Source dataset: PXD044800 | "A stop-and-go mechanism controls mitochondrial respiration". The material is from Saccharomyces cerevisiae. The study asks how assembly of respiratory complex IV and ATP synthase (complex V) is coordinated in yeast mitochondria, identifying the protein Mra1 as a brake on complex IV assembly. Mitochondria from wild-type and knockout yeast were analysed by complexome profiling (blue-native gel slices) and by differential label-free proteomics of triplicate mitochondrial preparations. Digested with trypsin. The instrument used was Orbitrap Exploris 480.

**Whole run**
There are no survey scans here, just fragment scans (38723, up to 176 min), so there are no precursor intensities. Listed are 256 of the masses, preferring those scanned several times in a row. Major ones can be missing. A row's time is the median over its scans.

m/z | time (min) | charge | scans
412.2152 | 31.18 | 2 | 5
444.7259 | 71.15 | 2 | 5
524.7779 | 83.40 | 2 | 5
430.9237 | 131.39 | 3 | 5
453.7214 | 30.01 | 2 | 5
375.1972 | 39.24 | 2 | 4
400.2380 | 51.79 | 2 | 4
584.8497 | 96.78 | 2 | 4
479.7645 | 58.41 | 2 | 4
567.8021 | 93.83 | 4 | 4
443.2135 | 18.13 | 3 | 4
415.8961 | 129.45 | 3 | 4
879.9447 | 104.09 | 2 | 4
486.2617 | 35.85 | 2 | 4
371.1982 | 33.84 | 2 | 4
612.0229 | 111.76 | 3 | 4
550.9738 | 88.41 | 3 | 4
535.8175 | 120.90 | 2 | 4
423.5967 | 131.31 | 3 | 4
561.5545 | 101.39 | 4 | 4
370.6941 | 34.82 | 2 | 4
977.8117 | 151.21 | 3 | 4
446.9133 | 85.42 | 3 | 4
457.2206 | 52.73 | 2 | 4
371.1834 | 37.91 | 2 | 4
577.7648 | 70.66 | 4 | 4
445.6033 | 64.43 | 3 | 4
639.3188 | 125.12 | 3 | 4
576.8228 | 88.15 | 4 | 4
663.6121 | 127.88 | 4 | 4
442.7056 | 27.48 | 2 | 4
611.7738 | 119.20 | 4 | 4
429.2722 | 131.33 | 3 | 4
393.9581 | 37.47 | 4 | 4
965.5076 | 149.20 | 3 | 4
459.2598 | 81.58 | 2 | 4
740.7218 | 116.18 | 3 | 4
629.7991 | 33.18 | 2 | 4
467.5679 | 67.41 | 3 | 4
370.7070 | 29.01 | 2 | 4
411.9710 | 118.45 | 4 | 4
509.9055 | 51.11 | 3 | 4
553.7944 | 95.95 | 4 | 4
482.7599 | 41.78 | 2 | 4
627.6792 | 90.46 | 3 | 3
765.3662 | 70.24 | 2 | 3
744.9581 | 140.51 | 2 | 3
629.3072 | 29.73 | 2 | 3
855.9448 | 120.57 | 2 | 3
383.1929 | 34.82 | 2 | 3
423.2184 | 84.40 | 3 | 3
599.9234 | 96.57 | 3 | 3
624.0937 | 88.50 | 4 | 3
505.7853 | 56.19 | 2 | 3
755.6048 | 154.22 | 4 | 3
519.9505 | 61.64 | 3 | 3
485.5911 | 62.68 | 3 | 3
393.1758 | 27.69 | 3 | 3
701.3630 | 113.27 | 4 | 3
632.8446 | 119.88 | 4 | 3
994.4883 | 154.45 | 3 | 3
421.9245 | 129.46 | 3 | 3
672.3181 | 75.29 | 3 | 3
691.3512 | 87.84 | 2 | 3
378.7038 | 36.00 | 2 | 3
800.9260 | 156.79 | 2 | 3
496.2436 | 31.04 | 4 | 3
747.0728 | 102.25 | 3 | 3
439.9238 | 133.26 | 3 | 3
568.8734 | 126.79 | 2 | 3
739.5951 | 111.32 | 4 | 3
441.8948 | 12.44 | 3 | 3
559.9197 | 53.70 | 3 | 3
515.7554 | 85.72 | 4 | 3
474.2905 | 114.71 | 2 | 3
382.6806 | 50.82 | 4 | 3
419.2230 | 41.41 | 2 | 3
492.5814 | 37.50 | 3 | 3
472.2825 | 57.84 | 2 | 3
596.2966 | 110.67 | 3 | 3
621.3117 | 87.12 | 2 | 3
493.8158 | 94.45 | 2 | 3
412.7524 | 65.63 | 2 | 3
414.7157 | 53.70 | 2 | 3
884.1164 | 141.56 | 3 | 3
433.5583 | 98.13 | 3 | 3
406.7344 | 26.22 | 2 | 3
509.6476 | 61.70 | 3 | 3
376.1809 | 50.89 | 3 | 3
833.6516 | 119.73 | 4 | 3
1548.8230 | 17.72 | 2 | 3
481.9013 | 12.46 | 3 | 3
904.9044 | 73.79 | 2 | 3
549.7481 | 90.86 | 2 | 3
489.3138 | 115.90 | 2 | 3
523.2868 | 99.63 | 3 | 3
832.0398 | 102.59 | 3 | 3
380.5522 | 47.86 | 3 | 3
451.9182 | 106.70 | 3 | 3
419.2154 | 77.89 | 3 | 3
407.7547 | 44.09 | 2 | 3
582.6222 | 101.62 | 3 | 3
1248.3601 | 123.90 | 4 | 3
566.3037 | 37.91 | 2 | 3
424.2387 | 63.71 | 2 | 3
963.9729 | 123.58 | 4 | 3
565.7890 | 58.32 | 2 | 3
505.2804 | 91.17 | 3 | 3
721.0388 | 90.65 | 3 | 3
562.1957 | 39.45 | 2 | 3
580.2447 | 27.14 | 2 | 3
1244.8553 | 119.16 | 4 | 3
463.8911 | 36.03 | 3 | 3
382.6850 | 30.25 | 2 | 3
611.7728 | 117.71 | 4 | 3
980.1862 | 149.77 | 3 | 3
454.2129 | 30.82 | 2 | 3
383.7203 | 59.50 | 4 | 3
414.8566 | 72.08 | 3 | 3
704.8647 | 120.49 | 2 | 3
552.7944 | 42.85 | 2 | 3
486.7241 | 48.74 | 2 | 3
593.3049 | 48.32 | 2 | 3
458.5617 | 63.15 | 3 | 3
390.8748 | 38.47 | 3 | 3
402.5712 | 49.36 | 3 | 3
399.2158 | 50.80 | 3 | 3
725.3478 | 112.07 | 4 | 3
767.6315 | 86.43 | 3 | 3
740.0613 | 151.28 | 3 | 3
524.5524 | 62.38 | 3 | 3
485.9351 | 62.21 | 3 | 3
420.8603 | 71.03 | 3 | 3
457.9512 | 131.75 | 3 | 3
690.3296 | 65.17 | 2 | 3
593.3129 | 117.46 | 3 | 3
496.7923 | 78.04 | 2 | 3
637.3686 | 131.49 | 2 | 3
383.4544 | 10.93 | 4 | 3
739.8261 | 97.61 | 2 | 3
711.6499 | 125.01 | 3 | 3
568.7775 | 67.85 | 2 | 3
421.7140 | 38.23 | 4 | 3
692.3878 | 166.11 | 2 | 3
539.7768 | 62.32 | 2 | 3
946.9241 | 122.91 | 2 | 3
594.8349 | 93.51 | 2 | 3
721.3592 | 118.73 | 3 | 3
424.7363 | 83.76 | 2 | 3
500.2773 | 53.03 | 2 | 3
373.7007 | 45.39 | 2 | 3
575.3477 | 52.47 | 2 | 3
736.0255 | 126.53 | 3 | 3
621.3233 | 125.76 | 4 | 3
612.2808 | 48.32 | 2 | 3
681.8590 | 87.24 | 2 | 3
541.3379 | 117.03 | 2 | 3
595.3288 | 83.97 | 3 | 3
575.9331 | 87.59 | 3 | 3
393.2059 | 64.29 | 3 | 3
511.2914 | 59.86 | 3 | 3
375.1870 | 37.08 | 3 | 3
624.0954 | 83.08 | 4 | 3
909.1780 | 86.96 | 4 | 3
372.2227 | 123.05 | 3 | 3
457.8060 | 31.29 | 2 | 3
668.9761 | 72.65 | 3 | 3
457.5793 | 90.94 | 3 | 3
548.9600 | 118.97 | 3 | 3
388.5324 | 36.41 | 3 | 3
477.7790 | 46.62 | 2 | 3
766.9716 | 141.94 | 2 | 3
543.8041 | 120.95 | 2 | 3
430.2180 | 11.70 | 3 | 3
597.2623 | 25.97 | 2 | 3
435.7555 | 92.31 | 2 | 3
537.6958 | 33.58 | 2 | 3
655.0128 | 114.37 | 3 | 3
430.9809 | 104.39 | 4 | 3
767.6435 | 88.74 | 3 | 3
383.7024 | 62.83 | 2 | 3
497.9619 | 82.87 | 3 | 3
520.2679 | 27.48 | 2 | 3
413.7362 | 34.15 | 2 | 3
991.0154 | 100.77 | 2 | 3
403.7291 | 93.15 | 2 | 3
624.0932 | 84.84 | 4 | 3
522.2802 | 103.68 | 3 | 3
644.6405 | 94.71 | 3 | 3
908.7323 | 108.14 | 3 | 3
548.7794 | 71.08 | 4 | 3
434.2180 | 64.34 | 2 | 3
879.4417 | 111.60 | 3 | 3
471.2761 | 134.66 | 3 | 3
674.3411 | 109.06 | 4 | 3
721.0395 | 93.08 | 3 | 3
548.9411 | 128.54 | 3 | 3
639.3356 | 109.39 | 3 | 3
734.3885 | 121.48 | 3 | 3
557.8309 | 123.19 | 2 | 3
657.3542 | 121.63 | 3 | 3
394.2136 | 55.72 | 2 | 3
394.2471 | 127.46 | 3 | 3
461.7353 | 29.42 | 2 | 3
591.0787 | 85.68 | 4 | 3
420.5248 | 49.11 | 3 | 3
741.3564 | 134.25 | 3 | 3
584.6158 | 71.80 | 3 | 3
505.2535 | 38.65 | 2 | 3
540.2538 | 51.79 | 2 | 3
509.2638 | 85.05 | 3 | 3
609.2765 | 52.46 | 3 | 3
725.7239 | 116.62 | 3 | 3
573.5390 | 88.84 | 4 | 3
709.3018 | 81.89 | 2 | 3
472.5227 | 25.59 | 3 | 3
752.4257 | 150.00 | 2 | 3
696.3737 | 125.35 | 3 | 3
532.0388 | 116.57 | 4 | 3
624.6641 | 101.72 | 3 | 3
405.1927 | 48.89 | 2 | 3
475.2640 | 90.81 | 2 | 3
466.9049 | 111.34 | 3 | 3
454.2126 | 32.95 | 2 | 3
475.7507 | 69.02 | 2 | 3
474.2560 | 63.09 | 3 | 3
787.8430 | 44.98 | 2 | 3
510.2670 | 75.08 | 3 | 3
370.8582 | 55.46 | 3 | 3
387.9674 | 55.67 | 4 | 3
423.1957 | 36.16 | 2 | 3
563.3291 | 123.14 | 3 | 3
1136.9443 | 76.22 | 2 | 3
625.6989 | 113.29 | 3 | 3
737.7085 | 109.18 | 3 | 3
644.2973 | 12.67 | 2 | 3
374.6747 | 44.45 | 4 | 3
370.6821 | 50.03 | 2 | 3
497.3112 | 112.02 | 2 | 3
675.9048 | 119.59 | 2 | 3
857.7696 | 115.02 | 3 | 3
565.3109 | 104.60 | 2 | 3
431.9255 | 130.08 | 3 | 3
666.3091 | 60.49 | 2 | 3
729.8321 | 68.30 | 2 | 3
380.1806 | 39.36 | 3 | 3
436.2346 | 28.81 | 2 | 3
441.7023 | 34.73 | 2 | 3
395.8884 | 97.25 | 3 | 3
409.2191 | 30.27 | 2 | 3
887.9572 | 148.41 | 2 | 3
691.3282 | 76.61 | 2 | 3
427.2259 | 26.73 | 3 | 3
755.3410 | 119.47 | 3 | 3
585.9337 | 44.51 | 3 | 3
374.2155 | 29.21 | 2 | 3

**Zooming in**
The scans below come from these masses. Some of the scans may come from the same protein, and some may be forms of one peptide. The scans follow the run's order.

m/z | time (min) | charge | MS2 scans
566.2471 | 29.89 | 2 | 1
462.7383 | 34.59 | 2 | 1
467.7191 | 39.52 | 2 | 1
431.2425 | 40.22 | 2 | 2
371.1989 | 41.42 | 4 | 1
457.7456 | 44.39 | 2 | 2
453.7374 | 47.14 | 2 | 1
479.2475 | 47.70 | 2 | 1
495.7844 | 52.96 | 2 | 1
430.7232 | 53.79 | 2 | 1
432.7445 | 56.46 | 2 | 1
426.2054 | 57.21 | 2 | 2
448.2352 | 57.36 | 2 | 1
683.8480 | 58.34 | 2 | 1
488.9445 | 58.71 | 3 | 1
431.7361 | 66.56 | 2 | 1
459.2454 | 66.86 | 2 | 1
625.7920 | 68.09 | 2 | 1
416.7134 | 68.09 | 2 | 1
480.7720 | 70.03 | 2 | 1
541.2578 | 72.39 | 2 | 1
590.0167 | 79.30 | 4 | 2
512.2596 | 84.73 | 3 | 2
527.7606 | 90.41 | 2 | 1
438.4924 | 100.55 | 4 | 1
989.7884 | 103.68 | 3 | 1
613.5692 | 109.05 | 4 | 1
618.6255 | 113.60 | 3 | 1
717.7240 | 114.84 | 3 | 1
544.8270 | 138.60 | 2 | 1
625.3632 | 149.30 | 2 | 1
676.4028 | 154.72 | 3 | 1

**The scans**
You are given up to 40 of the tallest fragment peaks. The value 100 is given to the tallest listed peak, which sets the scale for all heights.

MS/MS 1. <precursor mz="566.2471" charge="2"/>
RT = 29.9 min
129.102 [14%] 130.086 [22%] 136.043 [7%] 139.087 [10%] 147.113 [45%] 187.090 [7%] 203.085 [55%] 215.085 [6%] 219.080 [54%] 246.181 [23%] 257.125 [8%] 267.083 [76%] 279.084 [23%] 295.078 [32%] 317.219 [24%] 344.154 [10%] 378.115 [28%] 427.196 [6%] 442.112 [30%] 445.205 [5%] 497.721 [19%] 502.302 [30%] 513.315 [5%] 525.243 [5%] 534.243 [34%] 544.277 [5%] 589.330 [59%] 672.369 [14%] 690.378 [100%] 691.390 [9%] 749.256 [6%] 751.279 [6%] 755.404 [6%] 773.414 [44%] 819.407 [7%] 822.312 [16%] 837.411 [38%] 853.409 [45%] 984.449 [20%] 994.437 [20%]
Identified fragments:
  147.113 y1
  246.181 y2
  317.219 y3
  502.302 y5
  589.330 y6
  690.378 y7
  853.409 y8
  984.449 y9
  279.084 b2
  442.112 b3
  129.102 y1-H2O
  130.086 y1-NH3
  672.369 y7-H2O
  215.085 b2-CH4SO
  378.115 b3-CH4SO
  751.279 b7-CH4SO
  822.312 b8-CH4SO
  534.243 prec-CH4SO++
  257.125 internal GQA
  267.083 internal MM(+31.99)-CO
  295.078 internal MM(+31.99)
  344.154 internal SGQA
Candidate sequences:
1. M(+15.99)MM(+31.99)TSGQAVK (85%)
2. MM(+15.99)M(+31.99)TSGQAVK (5%)
Too few site-determining ions to place the modification firmly.

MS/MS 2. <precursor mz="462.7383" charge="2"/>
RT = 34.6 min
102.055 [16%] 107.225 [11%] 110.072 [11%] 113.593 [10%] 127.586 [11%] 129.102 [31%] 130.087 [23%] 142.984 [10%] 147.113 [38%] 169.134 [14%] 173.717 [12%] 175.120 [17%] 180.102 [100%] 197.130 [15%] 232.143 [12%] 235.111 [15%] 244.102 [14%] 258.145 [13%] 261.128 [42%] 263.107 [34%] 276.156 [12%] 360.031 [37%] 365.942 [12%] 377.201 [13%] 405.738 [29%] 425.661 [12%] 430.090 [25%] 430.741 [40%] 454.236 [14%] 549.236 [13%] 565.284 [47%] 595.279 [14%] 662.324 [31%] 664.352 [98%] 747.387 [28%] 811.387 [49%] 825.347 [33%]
Identified fragments:
  147.113 y1
  276.156 y2
  377.201 y3
  565.284 y5
  664.352 y6
  811.387 y7
  261.128 b2
  129.102 y1-H2O
  130.087 y1-NH3
  258.145 y2-H2O
  747.387 y7-CH4SO
  197.130 b2-CH4SO
  430.741 prec-CH4SO++
  102.055 Imm-E
Candidate sequences:
1. LM(+15.99)VTSTEK (99%)

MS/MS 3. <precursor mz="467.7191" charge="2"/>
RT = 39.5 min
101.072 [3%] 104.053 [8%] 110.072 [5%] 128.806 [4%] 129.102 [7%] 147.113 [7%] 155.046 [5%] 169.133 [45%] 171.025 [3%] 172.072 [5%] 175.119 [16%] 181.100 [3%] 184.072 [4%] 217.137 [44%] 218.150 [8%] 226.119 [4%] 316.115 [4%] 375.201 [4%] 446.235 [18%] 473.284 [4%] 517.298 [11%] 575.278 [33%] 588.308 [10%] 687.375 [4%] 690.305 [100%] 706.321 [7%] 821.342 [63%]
Identified fragments:
  175.119 y1
  375.201 y3
  446.235 y4
  575.278 y5
  690.305 y6
  821.342 y7
  217.137 a2
  316.115 internal DEA
  104.053 Imm-M
Candidate sequences:
1. IMDEAAER (99%)

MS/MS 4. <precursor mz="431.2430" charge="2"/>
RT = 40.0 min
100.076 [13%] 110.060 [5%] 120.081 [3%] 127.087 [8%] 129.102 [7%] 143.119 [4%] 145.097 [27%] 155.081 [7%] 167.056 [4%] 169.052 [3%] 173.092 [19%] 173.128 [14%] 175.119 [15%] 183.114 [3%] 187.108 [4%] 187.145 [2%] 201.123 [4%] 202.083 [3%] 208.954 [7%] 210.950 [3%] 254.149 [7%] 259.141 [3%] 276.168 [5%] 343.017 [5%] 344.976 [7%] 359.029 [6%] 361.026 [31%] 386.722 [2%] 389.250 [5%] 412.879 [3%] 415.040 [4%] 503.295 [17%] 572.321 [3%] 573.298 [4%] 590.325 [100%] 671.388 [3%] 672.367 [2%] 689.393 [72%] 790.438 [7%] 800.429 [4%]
Identified fragments:
  175.119 y1
  276.168 y2
  389.250 y3
  503.295 y4
  590.325 y5
  689.393 y6
  790.438 y7
  173.092 b2
  259.141 y2-NH3
  573.298 y5-NH3
  671.388 y6-H2O
  672.367 y6-NH3
  386.722 y7-H2O++
  155.081 b2-H2O
  254.149 b3-H2O
  145.097 a2
  173.128 internal TV-CO
  183.114 internal TV-H2O
  187.108 internal VS
  201.123 internal TV
  202.083 internal SN
Candidate sequences:
1. ATVSNLTR (99%)

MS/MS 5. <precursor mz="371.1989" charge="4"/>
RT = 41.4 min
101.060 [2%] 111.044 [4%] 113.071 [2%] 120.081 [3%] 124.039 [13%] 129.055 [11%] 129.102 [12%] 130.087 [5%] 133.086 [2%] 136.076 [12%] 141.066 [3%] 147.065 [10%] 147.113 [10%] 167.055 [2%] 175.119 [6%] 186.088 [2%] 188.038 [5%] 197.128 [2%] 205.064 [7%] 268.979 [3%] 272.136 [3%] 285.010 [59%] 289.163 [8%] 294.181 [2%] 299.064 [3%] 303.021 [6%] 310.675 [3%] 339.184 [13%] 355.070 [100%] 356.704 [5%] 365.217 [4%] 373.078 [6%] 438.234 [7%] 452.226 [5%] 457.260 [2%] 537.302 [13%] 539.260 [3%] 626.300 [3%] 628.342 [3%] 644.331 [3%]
Identified fragments:
  175.119 y1
  289.163 y2
  452.226 y3
  539.260 y4
  626.300 y5
  644.331 b6
  272.136 y2-NH3
  136.076 Imm-Y
Candidate sequences:
1. KGDKNTIVSSYNR (90%)

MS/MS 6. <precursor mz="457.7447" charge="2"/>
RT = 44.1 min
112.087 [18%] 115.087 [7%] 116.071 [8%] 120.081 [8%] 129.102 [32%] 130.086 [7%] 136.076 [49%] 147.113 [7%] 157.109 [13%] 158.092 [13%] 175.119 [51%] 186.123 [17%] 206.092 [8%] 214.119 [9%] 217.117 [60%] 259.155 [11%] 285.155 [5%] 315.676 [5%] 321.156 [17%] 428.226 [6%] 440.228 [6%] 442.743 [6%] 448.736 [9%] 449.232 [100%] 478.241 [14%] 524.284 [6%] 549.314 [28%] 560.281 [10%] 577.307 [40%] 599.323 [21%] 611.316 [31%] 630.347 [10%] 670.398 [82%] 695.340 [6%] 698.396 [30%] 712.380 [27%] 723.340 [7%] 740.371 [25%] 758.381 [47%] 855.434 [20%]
Identified fragments:
  175.119 y1
  524.284 y4
  611.316 y5
  758.381 y6
  478.241 b4
  577.307 b5
  740.371 b6
  157.109 y1-H2O
  158.092 y1-NH3
  321.156 y2-NH3
  560.281 b5-NH3
  723.340 b6-NH3
  549.314 a5
  712.380 a6
  448.736 prec-H2O++
  449.232 prec-NH3++
  112.087 Imm-R-NH3
  120.081 Imm-F
  136.076 Imm-Y
Candidate sequences:
1. RFSSVYR (99%)

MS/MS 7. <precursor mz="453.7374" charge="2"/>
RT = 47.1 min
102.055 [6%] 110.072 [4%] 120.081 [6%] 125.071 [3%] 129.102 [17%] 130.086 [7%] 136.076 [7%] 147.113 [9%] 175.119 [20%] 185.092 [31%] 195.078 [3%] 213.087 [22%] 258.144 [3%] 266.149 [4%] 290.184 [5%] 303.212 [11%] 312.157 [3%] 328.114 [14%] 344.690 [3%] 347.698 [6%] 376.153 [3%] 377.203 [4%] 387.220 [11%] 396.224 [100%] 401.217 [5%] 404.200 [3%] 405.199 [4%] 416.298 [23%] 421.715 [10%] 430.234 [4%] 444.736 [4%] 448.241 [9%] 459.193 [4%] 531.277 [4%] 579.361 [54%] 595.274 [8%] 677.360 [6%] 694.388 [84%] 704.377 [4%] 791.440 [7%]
Identified fragments:
  175.119 y1
  303.212 y2
  416.298 y3
  579.361 y4
  290.184 y4++
  694.388 y5
  347.698 y5++
  791.440 y6
  396.224 y6++
  213.087 b2
  328.114 b3
  677.360 y5-NH3
  387.220 y6-H2O++
  195.078 b2-H2O
  185.092 a2
  444.736 prec-H2O++
  376.153 internal PDY
  136.076 Imm-Y
Candidate sequences:
1. DPDYLKR (99%)

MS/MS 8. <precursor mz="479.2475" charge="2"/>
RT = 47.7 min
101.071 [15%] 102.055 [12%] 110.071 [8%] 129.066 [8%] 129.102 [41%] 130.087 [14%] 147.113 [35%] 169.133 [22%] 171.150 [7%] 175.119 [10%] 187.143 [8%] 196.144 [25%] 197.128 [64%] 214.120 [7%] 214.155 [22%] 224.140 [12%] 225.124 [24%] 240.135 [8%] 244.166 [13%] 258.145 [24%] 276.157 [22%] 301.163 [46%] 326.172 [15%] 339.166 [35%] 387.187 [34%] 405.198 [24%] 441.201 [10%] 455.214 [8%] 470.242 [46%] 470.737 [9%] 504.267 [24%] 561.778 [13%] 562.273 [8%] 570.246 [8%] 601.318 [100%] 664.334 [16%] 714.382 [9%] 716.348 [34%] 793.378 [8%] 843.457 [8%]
Identified fragments:
  147.113 y1
  276.157 y2
  405.198 y3
  504.267 y4
  601.318 y5
  301.163 y5++
  716.348 y6
  129.102 y1-H2O
  130.087 y1-NH3
  258.145 y2-H2O
  387.187 y3-H2O
  224.140 b2-H2O
  225.124 b2-NH3
  339.166 b3-H2O
  664.334 b6-H2O
  793.378 b7-H2O
  101.071 a1
  214.155 a2
  470.242 prec-H2O++
  470.737 prec-NH3++
  169.133 internal PV-CO
  197.128 internal PV
  326.172 internal LDP
  441.201 internal DPVE
  455.214 internal PVEE
  102.055 Imm-E
Candidate sequences:
1. QLDPVEEK (99%)

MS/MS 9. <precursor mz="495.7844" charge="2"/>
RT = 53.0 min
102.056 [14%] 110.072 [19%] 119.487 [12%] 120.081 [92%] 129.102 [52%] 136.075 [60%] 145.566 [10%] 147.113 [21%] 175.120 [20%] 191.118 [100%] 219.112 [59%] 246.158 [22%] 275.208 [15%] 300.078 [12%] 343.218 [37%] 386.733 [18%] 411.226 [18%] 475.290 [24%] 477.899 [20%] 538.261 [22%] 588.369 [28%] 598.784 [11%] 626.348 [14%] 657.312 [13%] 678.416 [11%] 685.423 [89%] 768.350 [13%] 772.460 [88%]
Identified fragments:
  147.113 y1
  275.208 y2
  475.290 y4
  588.369 y5
  685.423 y6
  343.218 y6++
  772.460 y7
  386.733 y7++
  219.112 b2
  129.102 y1-H2O
  191.118 a2
  411.226 internal PLAE
  102.056 Imm-E
  120.081 Imm-F
Candidate sequences:
1. AFSPLAEKK (99%)

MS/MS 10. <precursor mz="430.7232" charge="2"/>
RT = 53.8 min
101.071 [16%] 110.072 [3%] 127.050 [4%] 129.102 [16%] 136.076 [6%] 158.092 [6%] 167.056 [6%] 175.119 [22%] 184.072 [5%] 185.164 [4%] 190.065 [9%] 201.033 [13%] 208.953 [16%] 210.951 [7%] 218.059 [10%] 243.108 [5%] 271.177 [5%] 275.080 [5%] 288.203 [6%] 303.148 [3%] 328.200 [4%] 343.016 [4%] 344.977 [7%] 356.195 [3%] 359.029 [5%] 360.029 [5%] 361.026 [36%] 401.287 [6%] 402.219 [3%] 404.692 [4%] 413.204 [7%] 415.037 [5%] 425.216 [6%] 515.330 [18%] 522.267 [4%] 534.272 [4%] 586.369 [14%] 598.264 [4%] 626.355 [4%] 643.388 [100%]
Identified fragments:
  175.119 y1
  288.203 y2
  401.287 y3
  515.330 y4
  586.369 y5
  643.388 y6
  218.059 b2
  275.080 b3
  158.092 y1-NH3
  271.177 y2-NH3
  190.065 a2
  243.108 internal GAN
  356.195 internal GANI
Candidate sequences:
1. GC(+57.02)GANILR (99%)

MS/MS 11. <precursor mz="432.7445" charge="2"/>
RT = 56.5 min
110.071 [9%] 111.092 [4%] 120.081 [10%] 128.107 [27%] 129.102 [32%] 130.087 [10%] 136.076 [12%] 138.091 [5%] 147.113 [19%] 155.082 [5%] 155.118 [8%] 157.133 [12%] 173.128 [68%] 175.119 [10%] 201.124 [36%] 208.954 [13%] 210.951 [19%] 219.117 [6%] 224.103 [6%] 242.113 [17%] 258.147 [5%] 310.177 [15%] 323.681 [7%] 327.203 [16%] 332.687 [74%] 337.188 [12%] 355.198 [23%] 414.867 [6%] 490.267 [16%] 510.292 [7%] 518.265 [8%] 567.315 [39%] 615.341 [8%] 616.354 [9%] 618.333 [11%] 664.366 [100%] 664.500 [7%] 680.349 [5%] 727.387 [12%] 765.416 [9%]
Identified fragments:
  147.113 y1
  310.177 y2
  510.292 y4
  567.315 y5
  664.366 y6
  332.687 y6++
  765.416 y7
  201.124 b2
  355.198 b4
  129.102 y1-H2O
  130.087 y1-NH3
  323.681 y6-H2O++
  337.188 b4-H2O
  173.128 a2
  327.203 a4
  155.082 internal PG
  224.103 internal PGS-H2O
  242.113 internal PGS
  258.147 internal GSL
  518.265 internal PGSLY
  136.076 Imm-Y
Candidate sequences:
1. VTPGSLYK (99%)

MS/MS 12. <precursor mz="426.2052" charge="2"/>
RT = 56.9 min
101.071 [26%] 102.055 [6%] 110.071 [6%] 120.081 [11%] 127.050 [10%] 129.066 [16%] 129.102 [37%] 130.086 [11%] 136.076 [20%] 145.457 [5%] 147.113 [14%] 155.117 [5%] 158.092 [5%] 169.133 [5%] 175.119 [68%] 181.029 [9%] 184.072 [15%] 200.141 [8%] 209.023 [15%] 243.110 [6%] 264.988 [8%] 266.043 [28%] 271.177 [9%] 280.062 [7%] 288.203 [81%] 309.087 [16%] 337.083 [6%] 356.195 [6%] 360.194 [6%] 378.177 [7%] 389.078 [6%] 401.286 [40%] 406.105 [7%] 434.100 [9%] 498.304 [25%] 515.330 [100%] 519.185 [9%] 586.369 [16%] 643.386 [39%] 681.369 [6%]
Against scan 10, this peptide measures about 9.04 Da lighter. Recurring here: scan 10's y1, y2, y3, y4, y5 and y6. Moved by the same mass: scan 10's b2 to 209.023, b3 to 266.043.
Identified fragments:
  175.119 y1
  288.203 y2
  401.286 y3
  515.330 y4
  586.369 y5
  643.386 y6
  209.023 b2
  266.043 b3
  337.083 b4
  158.092 y1-NH3
  271.177 y2-NH3
  498.304 y4-NH3
  434.100 b5-NH3
  181.029 a2
  309.087 a4
  101.071 internal GA-CO
  129.066 internal GA
  243.110 internal GAN
  280.062 internal C(+47.98)GA
  356.195 internal GANI
Candidate sequences:
1. GC(+47.98)GANILR (90%)

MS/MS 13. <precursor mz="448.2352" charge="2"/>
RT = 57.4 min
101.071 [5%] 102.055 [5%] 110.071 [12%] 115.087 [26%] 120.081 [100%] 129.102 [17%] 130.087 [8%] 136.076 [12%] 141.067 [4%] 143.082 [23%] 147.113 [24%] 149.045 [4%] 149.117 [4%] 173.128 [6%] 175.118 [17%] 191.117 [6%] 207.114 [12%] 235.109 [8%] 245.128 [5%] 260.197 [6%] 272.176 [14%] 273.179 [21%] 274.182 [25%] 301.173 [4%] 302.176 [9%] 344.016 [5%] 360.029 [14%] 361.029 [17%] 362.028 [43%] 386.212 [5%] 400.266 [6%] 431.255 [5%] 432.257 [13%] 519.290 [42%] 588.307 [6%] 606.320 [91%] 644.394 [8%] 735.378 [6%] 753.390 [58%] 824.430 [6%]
Identified fragments:
  175.118 y1
  432.257 y4
  519.290 y5
  606.320 y6
  753.390 y7
  824.430 y8
  143.082 b2
  588.307 y6-H2O
  735.378 y7-H2O
  115.087 a2
  207.114 internal FS-CO
  235.109 internal FS
  120.081 Imm-F
Candidate sequences:
1. AAFSSGLSR (99%)

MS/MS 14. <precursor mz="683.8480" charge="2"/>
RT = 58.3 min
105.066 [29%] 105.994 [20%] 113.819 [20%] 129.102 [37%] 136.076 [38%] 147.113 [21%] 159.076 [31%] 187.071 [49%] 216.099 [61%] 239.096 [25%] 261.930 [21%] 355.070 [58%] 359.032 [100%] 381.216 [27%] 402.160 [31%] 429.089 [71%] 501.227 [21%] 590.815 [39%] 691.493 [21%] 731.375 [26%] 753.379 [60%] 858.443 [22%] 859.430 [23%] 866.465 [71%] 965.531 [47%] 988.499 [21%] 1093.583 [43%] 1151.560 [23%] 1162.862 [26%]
Identified fragments:
  147.113 y1
  381.216 y3
  753.379 y6
  866.465 y7
  965.531 y8
  1093.583 y10
  590.815 y11++
  187.071 b2
  402.160 b5
  501.227 b6
  129.102 y1-H2O
  159.076 a2
  216.099 internal ASG
  136.076 Imm-Y
Candidate sequences:
1. DASGAVIKEDYAK (99%)

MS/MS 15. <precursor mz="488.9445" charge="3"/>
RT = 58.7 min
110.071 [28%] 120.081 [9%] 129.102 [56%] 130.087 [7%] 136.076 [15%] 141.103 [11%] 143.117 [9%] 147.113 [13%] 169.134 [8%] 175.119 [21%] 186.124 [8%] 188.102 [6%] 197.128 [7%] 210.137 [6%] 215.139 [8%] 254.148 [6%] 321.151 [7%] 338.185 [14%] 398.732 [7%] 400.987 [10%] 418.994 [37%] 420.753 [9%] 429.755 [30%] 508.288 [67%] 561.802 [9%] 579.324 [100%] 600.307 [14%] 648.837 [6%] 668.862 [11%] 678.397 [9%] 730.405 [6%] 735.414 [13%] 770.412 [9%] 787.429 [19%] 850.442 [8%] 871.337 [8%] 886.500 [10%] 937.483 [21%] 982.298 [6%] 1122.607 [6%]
Identified fragments:
  175.119 y1
  338.185 y2
  508.288 y4
  579.324 y5
  678.397 y6
  735.414 y7
  850.442 y8
  937.483 y9
  1122.607 y10
  561.802 y10++
  668.862 y12++
  730.405 b6
  787.429 b7
  886.500 b8
  321.151 y2-NH3
  770.412 b7-NH3
  197.128 internal TL-H2O
  215.139 internal TL
  136.076 Imm-Y
Candidate sequences:
1. KTLK(+57.02)SDGVAGLYR (90%)

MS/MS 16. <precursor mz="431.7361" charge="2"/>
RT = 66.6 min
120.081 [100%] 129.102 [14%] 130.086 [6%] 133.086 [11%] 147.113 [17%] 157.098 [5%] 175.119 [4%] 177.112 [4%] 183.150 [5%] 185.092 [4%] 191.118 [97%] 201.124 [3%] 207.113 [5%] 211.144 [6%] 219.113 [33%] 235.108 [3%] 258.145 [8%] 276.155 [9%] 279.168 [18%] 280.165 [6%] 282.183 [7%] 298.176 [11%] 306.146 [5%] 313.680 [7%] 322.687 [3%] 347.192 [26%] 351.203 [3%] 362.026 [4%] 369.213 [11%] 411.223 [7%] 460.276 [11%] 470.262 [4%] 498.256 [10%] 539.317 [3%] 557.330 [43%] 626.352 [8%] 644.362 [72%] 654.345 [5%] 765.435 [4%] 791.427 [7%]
Relative to scan 9, the neutral mass is about 128.10 Da lighter. Recurring here: scan 9's b2 and y1. Shifted by that mass, divided by the ion's charge: that scan's y4 to 347.192 (y3 here), y5 to 460.276 (y4 here), y6 to 557.330 (y5 here), y6++ to 279.168 (y5++ here), y7 to 644.362 (y6 here).
Identified fragments:
  147.113 y1
  276.155 y2
  347.192 y3
  460.276 y4
  557.330 y5
  279.168 y5++
  644.362 y6
  322.687 y6++
  791.427 y7
  219.113 b2
  306.146 b3
  129.102 y1-H2O
  130.086 y1-NH3
  258.145 y2-H2O
  539.317 y5-H2O
  626.352 y6-H2O
  313.680 y6-H2O++
  191.118 a2
  157.098 internal SP-CO
  183.150 internal PL-CO
  185.092 internal SP
  207.113 internal FS-CO
  211.144 internal PL
  235.108 internal FS
  280.165 internal SPL-H2O
  282.183 internal PLA
  298.176 internal SPL
  369.213 internal SPLA
  411.223 internal PLAE
  120.081 Imm-F
Candidate sequences:
1. AFSPLAEK (99%)

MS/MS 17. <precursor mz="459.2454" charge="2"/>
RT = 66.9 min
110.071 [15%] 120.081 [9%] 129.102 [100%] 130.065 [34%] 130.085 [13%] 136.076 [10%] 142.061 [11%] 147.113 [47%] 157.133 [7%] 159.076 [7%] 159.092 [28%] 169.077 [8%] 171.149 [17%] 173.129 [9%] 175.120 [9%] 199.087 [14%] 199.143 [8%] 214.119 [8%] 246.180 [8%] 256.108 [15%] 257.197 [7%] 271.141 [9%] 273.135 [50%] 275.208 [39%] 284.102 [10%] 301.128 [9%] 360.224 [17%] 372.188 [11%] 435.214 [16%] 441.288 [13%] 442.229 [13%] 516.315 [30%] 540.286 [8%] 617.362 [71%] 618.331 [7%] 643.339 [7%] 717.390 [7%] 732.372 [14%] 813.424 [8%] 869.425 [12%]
Identified fragments:
  147.113 y1
  246.180 y2
  360.224 y3
  516.315 y5
  617.362 y6
  301.128 b2
  129.102 y1-H2O
  130.085 y1-NH3
  284.102 b2-NH3
  273.135 a2
  271.141 internal GVN
  372.188 internal TGVN
  159.092 Imm-W
Candidate sequences:
1. NWTGVNVK (99%)

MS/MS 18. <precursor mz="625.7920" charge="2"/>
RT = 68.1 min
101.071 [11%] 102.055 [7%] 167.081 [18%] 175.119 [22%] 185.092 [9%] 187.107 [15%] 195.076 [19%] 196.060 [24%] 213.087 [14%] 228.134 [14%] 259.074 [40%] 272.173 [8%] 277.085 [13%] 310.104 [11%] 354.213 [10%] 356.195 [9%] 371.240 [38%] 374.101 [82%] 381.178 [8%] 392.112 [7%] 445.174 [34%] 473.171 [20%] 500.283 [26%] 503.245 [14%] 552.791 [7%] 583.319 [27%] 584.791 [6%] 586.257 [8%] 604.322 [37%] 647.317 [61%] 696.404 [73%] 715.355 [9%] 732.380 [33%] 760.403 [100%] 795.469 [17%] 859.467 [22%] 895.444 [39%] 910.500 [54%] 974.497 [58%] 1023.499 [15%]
Identified fragments:
  175.119 y1
  371.240 y3
  500.283 y4
  647.317 y5
  760.403 y6
  859.467 y7
  974.497 y8
  277.085 b2
  392.112 b3
  354.213 y3-NH3
  583.319 y5-CH4SO
  696.404 y6-CH4SO
  795.469 y7-CH4SO
  910.500 y8-CH4SO
  213.087 b2-CH4SO
  259.074 b2-H2O
  374.101 b3-H2O
  473.171 b4-H2O
  586.257 b5-H2O
  102.055 a1
Candidate sequences:
1. EM(+15.99)DVLM(+15.99)EPVR (99%)
Probable second peptide in the scan: LNQYQGGFAPR (2+, m/z 625.82): b2 228.134, y2 272.173, b3 356.195, y6 604.322, y7 732.380, y8 895.444, y9 1023.499

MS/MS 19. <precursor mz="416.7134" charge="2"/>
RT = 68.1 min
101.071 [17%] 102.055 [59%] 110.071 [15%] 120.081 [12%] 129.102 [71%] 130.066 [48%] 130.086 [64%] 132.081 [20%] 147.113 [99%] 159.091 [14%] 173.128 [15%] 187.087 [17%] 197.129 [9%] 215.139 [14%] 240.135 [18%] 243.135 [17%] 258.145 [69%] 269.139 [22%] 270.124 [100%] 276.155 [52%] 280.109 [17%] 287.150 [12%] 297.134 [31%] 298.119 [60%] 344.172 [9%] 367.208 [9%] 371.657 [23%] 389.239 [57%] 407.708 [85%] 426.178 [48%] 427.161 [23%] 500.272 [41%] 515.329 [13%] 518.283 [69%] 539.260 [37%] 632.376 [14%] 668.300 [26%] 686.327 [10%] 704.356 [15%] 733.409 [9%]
Identified fragments:
  147.113 y1
  276.155 y2
  389.239 y3
  518.283 y4
  129.102 y1-H2O
  130.086 y1-NH3
  258.145 y2-H2O
  500.272 y4-H2O
  297.134 b3-H2O
  426.178 b4-H2O
  539.260 b5-H2O
  668.300 b6-H2O
  287.150 a3
  407.708 prec-H2O++
  215.139 internal EL-CO
  243.135 internal EL
  102.055 Imm-E
  159.091 Imm-W
Candidate sequences:
1. AWGELEK (90%)

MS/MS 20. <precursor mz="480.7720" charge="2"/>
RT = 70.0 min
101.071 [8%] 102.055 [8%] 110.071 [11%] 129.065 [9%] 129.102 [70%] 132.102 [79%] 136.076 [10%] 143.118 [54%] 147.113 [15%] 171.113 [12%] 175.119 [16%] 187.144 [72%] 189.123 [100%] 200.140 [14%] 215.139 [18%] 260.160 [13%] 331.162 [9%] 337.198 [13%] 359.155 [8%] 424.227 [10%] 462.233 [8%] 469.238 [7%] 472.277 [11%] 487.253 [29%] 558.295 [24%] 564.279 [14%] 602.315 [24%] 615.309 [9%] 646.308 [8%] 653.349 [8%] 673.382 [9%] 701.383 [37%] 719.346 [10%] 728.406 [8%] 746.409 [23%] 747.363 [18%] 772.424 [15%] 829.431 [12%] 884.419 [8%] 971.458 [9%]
Identified fragments:
  132.102 y1
  189.123 y2
  260.160 y3
  746.409 y8
  215.139 b2
  602.315 b6
  701.383 b7
  772.424 b8
  171.113 y2-H2O
  187.144 a2
  101.071 internal AG-CO
  129.065 internal AG
  331.162 internal KSD
  359.155 internal SDGV
Candidate sequences:
1. TLKSDGVAGL (99%)

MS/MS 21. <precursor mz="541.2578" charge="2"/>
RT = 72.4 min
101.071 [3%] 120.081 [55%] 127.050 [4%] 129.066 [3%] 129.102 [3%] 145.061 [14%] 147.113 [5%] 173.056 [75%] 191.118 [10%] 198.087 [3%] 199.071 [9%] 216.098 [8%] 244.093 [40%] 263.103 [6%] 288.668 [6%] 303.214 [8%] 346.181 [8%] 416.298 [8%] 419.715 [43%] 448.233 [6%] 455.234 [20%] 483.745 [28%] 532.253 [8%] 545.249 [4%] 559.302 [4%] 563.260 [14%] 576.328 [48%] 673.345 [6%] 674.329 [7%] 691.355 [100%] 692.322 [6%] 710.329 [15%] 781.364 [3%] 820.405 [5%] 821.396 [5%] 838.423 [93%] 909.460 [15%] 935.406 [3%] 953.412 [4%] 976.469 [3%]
Identified fragments:
  147.113 y1
  303.214 y2
  416.298 y3
  576.328 y4
  288.668 y4++
  691.355 y5
  346.181 y5++
  838.423 y6
  419.715 y6++
  909.460 y7
  455.234 y7++
  483.745 y8++
  173.056 b2
  244.093 b3
  935.406 b8
  129.102 y1-H2O
  559.302 y4-NH3
  673.345 y5-H2O
  674.329 y5-NH3
  820.405 y6-H2O
  821.396 y6-NH3
  145.061 a2
  216.098 a3
  532.253 prec-H2O++
  101.071 internal GA-CO
  129.066 internal GA
  263.103 internal FD
  545.249 internal DC(+57.02)LR
  120.081 Imm-F
Candidate sequences:
1. DGAFDC(+57.02)LRK (99%)

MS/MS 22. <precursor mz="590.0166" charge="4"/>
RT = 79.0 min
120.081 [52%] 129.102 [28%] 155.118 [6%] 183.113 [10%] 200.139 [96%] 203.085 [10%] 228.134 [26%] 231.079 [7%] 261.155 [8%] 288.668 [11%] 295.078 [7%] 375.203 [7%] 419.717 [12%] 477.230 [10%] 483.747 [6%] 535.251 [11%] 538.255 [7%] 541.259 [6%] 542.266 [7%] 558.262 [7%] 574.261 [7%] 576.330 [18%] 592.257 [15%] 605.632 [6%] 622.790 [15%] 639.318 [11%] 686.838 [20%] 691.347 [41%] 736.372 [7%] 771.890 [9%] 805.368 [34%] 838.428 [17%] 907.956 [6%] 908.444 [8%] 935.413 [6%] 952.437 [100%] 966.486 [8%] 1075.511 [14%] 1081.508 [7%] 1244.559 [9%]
Identified fragments:
  576.330 y4
  288.668 y4++
  691.347 y5
  838.428 y6
  419.717 y6++
  966.486 y8
  483.747 y8++
  1081.508 y9
  541.259 y9++
  1244.559 y10
  622.790 y10++
  686.838 y11++
  736.372 y12++
  771.890 y13++
  907.956 y16++
  605.632 y16+++
  639.318 y17+++
  295.078 b2
  129.102 y1-H2O
  200.139 y3-NH3++
  120.081 Imm-F
Candidate sequences:
1. MM(+31.99)M(+15.99)TSGQAVKYDGAFDC(+57.02)LRK (40%)
2. M(+31.99)MM(+15.99)TSGQAVKYDGAFDC(+57.02)LRK (40%)
3. M(+31.99)M(+15.99)MTSGQAVKYDGAFDC(+57.02)LRK (5%)
Too few site-determining ions to place the modification firmly.

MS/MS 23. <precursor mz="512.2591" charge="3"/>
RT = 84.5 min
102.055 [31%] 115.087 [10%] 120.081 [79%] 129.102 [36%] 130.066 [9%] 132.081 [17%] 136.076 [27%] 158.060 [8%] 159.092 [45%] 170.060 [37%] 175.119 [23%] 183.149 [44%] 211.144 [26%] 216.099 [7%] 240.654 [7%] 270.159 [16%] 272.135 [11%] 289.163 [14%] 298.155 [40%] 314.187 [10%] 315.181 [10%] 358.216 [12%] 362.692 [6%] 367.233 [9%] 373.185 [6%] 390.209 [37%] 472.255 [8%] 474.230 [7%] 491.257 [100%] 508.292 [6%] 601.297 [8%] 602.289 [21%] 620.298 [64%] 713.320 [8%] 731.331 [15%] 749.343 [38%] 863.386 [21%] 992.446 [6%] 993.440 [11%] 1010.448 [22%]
Identified fragments:
  175.119 y1
  289.163 y2
  390.209 y3
  491.257 y4
  620.298 y5
  749.343 y6
  863.386 y7
  1010.448 y8
  315.181 b2
  272.135 y2-NH3
  373.185 y3-NH3
  474.230 y4-NH3
  602.289 y5-H2O
  731.331 y6-H2O
  992.446 y8-H2O
  298.155 b2-NH3
  508.292 b4-NH3
  183.149 internal PI-CO
  211.144 internal PI
  216.099 internal TN
  358.216 internal PIF
  472.255 internal PIFN
  601.297 internal PIFNE
  102.055 Imm-E
  120.081 Imm-F
  159.092 Imm-W
Candidate sequences:
1. WKPIFNEETTNR (99%)

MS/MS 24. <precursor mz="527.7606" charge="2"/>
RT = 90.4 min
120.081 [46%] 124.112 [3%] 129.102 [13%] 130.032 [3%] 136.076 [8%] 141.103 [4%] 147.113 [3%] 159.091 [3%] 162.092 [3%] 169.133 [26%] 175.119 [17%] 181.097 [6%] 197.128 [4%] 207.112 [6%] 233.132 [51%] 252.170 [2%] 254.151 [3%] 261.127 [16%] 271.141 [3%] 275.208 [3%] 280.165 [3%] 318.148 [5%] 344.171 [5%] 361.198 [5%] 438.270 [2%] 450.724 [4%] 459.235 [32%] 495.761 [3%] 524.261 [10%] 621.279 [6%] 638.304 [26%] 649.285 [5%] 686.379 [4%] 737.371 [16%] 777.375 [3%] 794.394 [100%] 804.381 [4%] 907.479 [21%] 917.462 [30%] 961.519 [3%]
Identified fragments:
  175.119 y1
  794.394 y6
  907.479 y7
  261.127 b2
  777.375 y6-NH3
  197.128 b2-CH4SO
  233.132 a2
  495.761 prec-CH4SO++
Candidate sequences:
1. M(+15.99)LRM(+57.02)STSR (45%)

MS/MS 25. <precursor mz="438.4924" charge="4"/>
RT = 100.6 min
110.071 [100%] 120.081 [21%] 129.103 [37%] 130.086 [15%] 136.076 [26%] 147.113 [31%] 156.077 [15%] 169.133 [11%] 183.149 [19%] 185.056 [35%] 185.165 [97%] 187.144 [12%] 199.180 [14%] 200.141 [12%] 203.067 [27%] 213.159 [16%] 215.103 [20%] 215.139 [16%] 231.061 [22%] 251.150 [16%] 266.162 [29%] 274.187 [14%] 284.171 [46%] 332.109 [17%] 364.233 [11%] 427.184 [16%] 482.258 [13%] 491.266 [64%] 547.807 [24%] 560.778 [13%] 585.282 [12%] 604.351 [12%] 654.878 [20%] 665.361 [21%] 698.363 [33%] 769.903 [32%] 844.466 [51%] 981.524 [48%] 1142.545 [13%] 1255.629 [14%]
Identified fragments:
  147.113 y1
  284.171 y2
  844.466 y7
  981.524 y8
  491.266 y8++
  547.807 y9++
  604.351 y10++
  654.878 y11++
  769.903 y13++
  213.159 b2
  129.103 y1-H2O
  130.086 y1-NH3
  266.162 y2-H2O
  185.165 a2
  187.144 internal TL-CO
  203.067 internal DD-CO
  215.103 internal VD
  215.139 internal TL
  231.061 internal DD
  251.150 internal IH
  332.109 internal DDT
  364.233 internal LIH
  110.071 Imm-H
  136.076 Imm-Y
Candidate sequences:
1. IVDDTLIHGYNLIHK (99%)

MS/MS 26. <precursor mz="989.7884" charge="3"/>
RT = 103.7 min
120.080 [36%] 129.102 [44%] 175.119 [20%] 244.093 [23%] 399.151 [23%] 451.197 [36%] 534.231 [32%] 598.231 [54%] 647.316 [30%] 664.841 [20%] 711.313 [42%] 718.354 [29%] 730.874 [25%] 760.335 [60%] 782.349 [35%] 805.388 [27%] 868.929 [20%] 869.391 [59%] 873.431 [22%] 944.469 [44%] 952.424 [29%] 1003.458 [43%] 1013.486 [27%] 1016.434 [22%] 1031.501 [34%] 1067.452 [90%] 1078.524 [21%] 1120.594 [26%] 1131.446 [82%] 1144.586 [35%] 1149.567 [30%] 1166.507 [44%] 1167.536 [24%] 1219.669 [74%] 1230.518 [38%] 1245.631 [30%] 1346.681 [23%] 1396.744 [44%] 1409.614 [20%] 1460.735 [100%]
Identified fragments: -
Candidate sequences: not identified

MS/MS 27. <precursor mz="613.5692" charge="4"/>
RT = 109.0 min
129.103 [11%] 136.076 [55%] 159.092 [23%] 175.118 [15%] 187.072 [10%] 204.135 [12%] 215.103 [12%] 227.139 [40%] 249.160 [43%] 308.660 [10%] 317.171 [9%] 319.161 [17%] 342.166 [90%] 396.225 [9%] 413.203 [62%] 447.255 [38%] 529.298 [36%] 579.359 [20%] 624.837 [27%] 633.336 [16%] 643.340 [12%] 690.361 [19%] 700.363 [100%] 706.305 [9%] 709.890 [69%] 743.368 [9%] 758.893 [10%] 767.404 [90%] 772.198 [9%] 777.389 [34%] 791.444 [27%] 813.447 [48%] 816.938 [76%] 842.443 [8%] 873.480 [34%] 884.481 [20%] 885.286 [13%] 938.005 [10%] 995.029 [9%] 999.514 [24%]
Compared with scan 7, the neutral mass is about 1544.79 Da heavier. Shared peaks include that scan's y1, y4, y6 and y6++.
Identified fragments:
  175.118 y1
  579.359 y4
  791.444 y6
  396.225 y6++
  624.837 y10++
  709.890 y12++
  767.404 y13++
  816.938 y14++
  873.480 y15++
  938.005 y16++
  995.029 y17++
  706.305 b6
  758.893 y13-NH3++
  249.160 a2
  187.072 internal GE
  215.103 internal VD
  136.076 Imm-Y
Candidate sequences:
1. YIGENELVDGISVRDPDYLKR (99%)

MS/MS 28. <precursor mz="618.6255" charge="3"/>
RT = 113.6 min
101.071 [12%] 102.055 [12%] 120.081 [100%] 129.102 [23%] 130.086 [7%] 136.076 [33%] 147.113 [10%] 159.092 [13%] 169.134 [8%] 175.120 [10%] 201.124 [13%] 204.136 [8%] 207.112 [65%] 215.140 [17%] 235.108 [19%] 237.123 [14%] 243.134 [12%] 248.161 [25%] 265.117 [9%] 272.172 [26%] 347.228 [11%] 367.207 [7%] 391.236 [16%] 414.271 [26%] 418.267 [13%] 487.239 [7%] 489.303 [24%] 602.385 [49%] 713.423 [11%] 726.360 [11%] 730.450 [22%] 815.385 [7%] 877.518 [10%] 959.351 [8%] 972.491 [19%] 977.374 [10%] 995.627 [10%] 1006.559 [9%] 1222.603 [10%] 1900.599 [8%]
Identified fragments:
  147.113 y1
  248.161 y2
  347.228 y3
  418.267 y4
  489.303 y5
  602.385 y6
  730.450 y7
  877.518 y8
  1006.559 y9
  235.108 b2
  129.102 y1-H2O
  130.086 y1-NH3
  201.124 y4-NH3++
  713.423 y7-NH3
  959.351 b8-H2O
  207.112 a2
  101.071 Imm-Q
  102.055 Imm-E
  120.081 Imm-F
  136.076 Imm-Y
Candidate sequences:
1. SFYSM(+15.99)DTEFQLAAVTK (99%)

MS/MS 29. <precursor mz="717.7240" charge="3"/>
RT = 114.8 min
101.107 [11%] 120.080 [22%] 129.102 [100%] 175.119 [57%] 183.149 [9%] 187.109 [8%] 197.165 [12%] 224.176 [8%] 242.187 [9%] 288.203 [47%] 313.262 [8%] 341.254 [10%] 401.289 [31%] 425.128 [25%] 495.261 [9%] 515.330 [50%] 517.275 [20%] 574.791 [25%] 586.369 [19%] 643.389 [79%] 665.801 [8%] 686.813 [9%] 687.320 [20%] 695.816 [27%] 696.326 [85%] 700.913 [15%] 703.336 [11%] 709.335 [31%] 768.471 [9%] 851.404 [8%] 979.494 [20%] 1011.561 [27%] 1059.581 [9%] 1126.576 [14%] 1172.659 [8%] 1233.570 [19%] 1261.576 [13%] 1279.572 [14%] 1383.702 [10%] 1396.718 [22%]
Relative to scan 12, this peptide measures about 1299.75 Da heavier. Shared peaks include that scan's y1, y2, y3, y4, y5 and y6.
Identified fragments:
  175.119 y1
  288.203 y2
  401.289 y3
  515.330 y4
  586.369 y5
  643.389 y6
  851.404 y8
  979.494 y9
  1126.576 y10
  1383.702 y13
  242.187 b2
  341.254 b3
  768.471 b8
  1172.659 b12
  224.176 b2-H2O
  101.107 a1
  313.262 a3
  120.080 Imm-F
Candidate sequences:
1. KIVAAEGVGSLFKGC(+47.98)GANILR (85%)

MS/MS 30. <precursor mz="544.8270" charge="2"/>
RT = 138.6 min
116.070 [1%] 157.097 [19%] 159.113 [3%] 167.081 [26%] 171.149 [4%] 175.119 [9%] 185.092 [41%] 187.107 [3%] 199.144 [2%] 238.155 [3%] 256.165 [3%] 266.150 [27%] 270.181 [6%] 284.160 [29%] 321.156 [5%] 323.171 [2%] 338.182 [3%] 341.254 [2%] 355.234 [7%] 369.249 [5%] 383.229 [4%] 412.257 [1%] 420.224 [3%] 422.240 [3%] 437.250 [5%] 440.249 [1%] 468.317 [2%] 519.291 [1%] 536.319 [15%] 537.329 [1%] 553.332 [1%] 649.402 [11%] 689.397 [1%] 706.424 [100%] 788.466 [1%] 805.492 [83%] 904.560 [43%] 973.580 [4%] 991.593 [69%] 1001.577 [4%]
Identified fragments:
  175.119 y1
  338.182 y2
  437.250 y3
  536.319 y4
  649.402 y5
  706.424 y6
  805.492 y7
  904.560 y8
  991.593 y9
  185.092 b2
  284.160 b3
  383.229 b4
  440.249 b5
  553.332 b6
  321.156 y2-NH3
  420.224 y3-NH3
  519.291 y4-NH3
  689.397 y6-NH3
  788.466 y7-NH3
  973.580 y9-H2O
  167.081 b2-H2O
  266.150 b3-H2O
  422.240 b5-H2O
  157.097 a2
  256.165 a3
  355.234 a4
  412.257 a5
  159.113 internal SV-CO
  171.149 internal VV-CO
  187.107 internal SV
  199.144 internal VV
  270.181 internal VGI
  369.249 internal VVGI
Candidate sequences:
1. PSVVGIVVYR (99%)

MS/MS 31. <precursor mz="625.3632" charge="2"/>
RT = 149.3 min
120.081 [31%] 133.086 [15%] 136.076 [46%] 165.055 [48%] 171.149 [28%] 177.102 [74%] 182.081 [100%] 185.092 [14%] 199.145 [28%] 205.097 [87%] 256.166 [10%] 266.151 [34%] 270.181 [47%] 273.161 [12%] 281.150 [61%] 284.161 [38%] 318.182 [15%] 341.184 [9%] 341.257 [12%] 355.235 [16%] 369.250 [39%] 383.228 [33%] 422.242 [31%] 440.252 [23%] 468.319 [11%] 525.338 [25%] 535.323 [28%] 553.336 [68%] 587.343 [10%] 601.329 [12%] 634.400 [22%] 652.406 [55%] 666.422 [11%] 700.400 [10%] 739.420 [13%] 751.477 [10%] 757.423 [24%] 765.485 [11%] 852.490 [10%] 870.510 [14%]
Identified fragments:
  182.081 y1
  281.150 y2
  205.097 b2
  318.182 b3
  601.329 b6
  700.400 b7
  757.423 b8
  870.510 b9
  739.420 b8-H2O
  852.490 b9-H2O
  177.102 a2
  171.149 internal VV-CO
  185.092 internal PS
  199.145 internal VV
  256.166 internal VVG
  266.151 internal PSV-H2O
  270.181 internal VGI
  284.161 internal PSV
  369.250 internal VVGI
  383.228 internal PSVV
  440.252 internal PSVVG
  553.336 internal PSVVGI
  120.081 Imm-F
  136.076 Imm-Y
Candidate sequences:
1. GFLPSVVGIVVY (99%)

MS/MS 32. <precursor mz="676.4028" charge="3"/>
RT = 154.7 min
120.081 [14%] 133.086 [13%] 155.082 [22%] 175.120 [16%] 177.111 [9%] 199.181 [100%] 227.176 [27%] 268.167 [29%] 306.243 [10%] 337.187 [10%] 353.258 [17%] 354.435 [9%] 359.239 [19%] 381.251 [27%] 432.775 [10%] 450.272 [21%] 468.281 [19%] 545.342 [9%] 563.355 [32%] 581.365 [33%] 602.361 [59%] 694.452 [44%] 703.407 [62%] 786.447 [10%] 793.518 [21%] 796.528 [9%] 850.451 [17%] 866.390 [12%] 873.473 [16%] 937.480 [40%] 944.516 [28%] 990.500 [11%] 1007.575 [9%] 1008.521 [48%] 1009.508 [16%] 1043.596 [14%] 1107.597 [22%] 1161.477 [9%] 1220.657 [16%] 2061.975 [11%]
Identified fragments:
  175.120 y1
  359.239 y3
  545.342 y5
  602.361 y6
  703.407 y7
  850.451 y8
  937.480 y9
  1008.521 y10
  1107.597 y11
  1220.657 y12
  227.176 b2
  381.251 b4
  694.452 b7
  786.447 y8-CH4SO
  944.516 y10-CH4SO
  990.500 y10-H2O
  199.181 a2
  353.258 a4
  155.082 internal PG
  268.167 internal IPG
  468.281 internal PGLLS
  581.365 internal PGLLSI
Candidate sequences:
1. LIPGLLSILVASM(+15.99)TGSVLAR (90%)
2. LIPGLSLILVASM(+15.99)TGSVLAR (5%)
Two adjacent residues could be the other way round.

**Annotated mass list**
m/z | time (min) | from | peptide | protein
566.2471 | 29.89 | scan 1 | M(+15.99)MM(+31.99)TSGQAVK (site uncertain) | PET9 (or a close relative)
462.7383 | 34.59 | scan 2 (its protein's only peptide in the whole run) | LM(+15.99)VTSTEK | MCT1 (rests on one peptide)
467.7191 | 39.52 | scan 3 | IMDEAAER | YBR255C-A
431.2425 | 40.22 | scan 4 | ATVSNLTR | ACO1
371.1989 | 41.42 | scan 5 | KGDKNTIVSSYNR | ACO1
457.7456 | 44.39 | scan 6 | RFSSVYR | YBR255C-A
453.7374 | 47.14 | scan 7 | DPDYLKR | MIC26
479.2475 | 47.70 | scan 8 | QLDPVEEK | MIC26
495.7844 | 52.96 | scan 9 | AFSPLAEKK | MDM38
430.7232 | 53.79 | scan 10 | GC(+57.02)GANILR | PET9 (or a close relative)
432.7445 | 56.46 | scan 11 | VTPGSLYK | RSM23
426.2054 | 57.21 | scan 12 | GC(+47.98)GANILR | PET9 (or a close relative)
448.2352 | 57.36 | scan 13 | AAFSSGLSR | MRX10
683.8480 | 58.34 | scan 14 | DASGAVIKEDYAK | JEN1
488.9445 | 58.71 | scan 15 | KTLK(+57.02)SDGVAGLYR | PET9
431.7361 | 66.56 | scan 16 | AFSPLAEK | MDM38
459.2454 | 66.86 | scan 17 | NWTGVNVK | MIC26
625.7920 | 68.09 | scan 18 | EM(+15.99)DVLM(+15.99)EPVR | MSS51
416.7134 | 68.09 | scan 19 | AWGELEK | GOR1
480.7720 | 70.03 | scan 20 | TLKSDGVAGL | PET9
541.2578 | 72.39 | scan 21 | DGAFDC(+57.02)LRK | PET9
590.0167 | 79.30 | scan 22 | MM(+31.99)M(+15.99)TSGQAVKYDGAFDC(+57.02)LRK (site uncertain) | PET9
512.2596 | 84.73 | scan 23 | WKPIFNEETTNR | PCP1
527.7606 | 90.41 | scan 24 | M(+15.99)LRM(+57.02)STSR (only a guess) | RSM23, if the peptide is right
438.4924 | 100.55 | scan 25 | IVDDTLIHGYNLIHK | PET309
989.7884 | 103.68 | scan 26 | unlabelled | -
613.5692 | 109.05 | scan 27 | YIGENELVDGISVRDPDYLKR | MIC26
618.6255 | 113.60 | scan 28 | SFYSM(+15.99)DTEFQLAAVTK | MSS51
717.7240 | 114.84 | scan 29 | KIVAAEGVGSLFKGC(+47.98)GANILR | PET9
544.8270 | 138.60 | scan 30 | PSVVGIVVYR | PET9 (or a close relative)
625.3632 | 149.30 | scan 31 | GFLPSVVGIVVY | PET9
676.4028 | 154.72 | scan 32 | LIPGLLSILVASM(+15.99)TGSVLAR | MIC26

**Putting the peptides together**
- Scans 1, 10, 12, 15, 20, 21, 22, 29, 30 and 31: 9 peptides of ADP,ATP carrier protein 2 (PET9, P18239). These scans cover residues 179-204 and 255-294 of its 318 residues. 3 of the peptides could also come from a close relative.
- Scans 3 and 6: 2 peptides of Uncharacterized protein YBR255C-A (YBR255C-A, Q3E776). These scans cover residues 46-52 and 97-104 of its 120 residues.
- Scans 4 and 5: 2 peptides of Aconitate hydratase, mitochondrial (ACO1, P19414). These scans cover residues 17-24 and 459-471 of its 778 residues.
- Scans 7, 8, 17, 27 and 32: 5 peptides of MICOS subunit MIC26 (MIC26, P50087). These scans cover residues 8-15, 51-71, 120-139 and 226-233 of its 233 residues.
- Scans 9 and 16: 2 peptides of Mitochondrial distribution and morphology protein 38 (MDM38, Q08179). These scans cover residues 370-378 of its 573 residues.
- Scans 18 and 28: 2 peptides of Protein MSS51, mitochondrial (MSS51, P32335). These scans cover residues 169-184 and 388-397 of its 436 residues.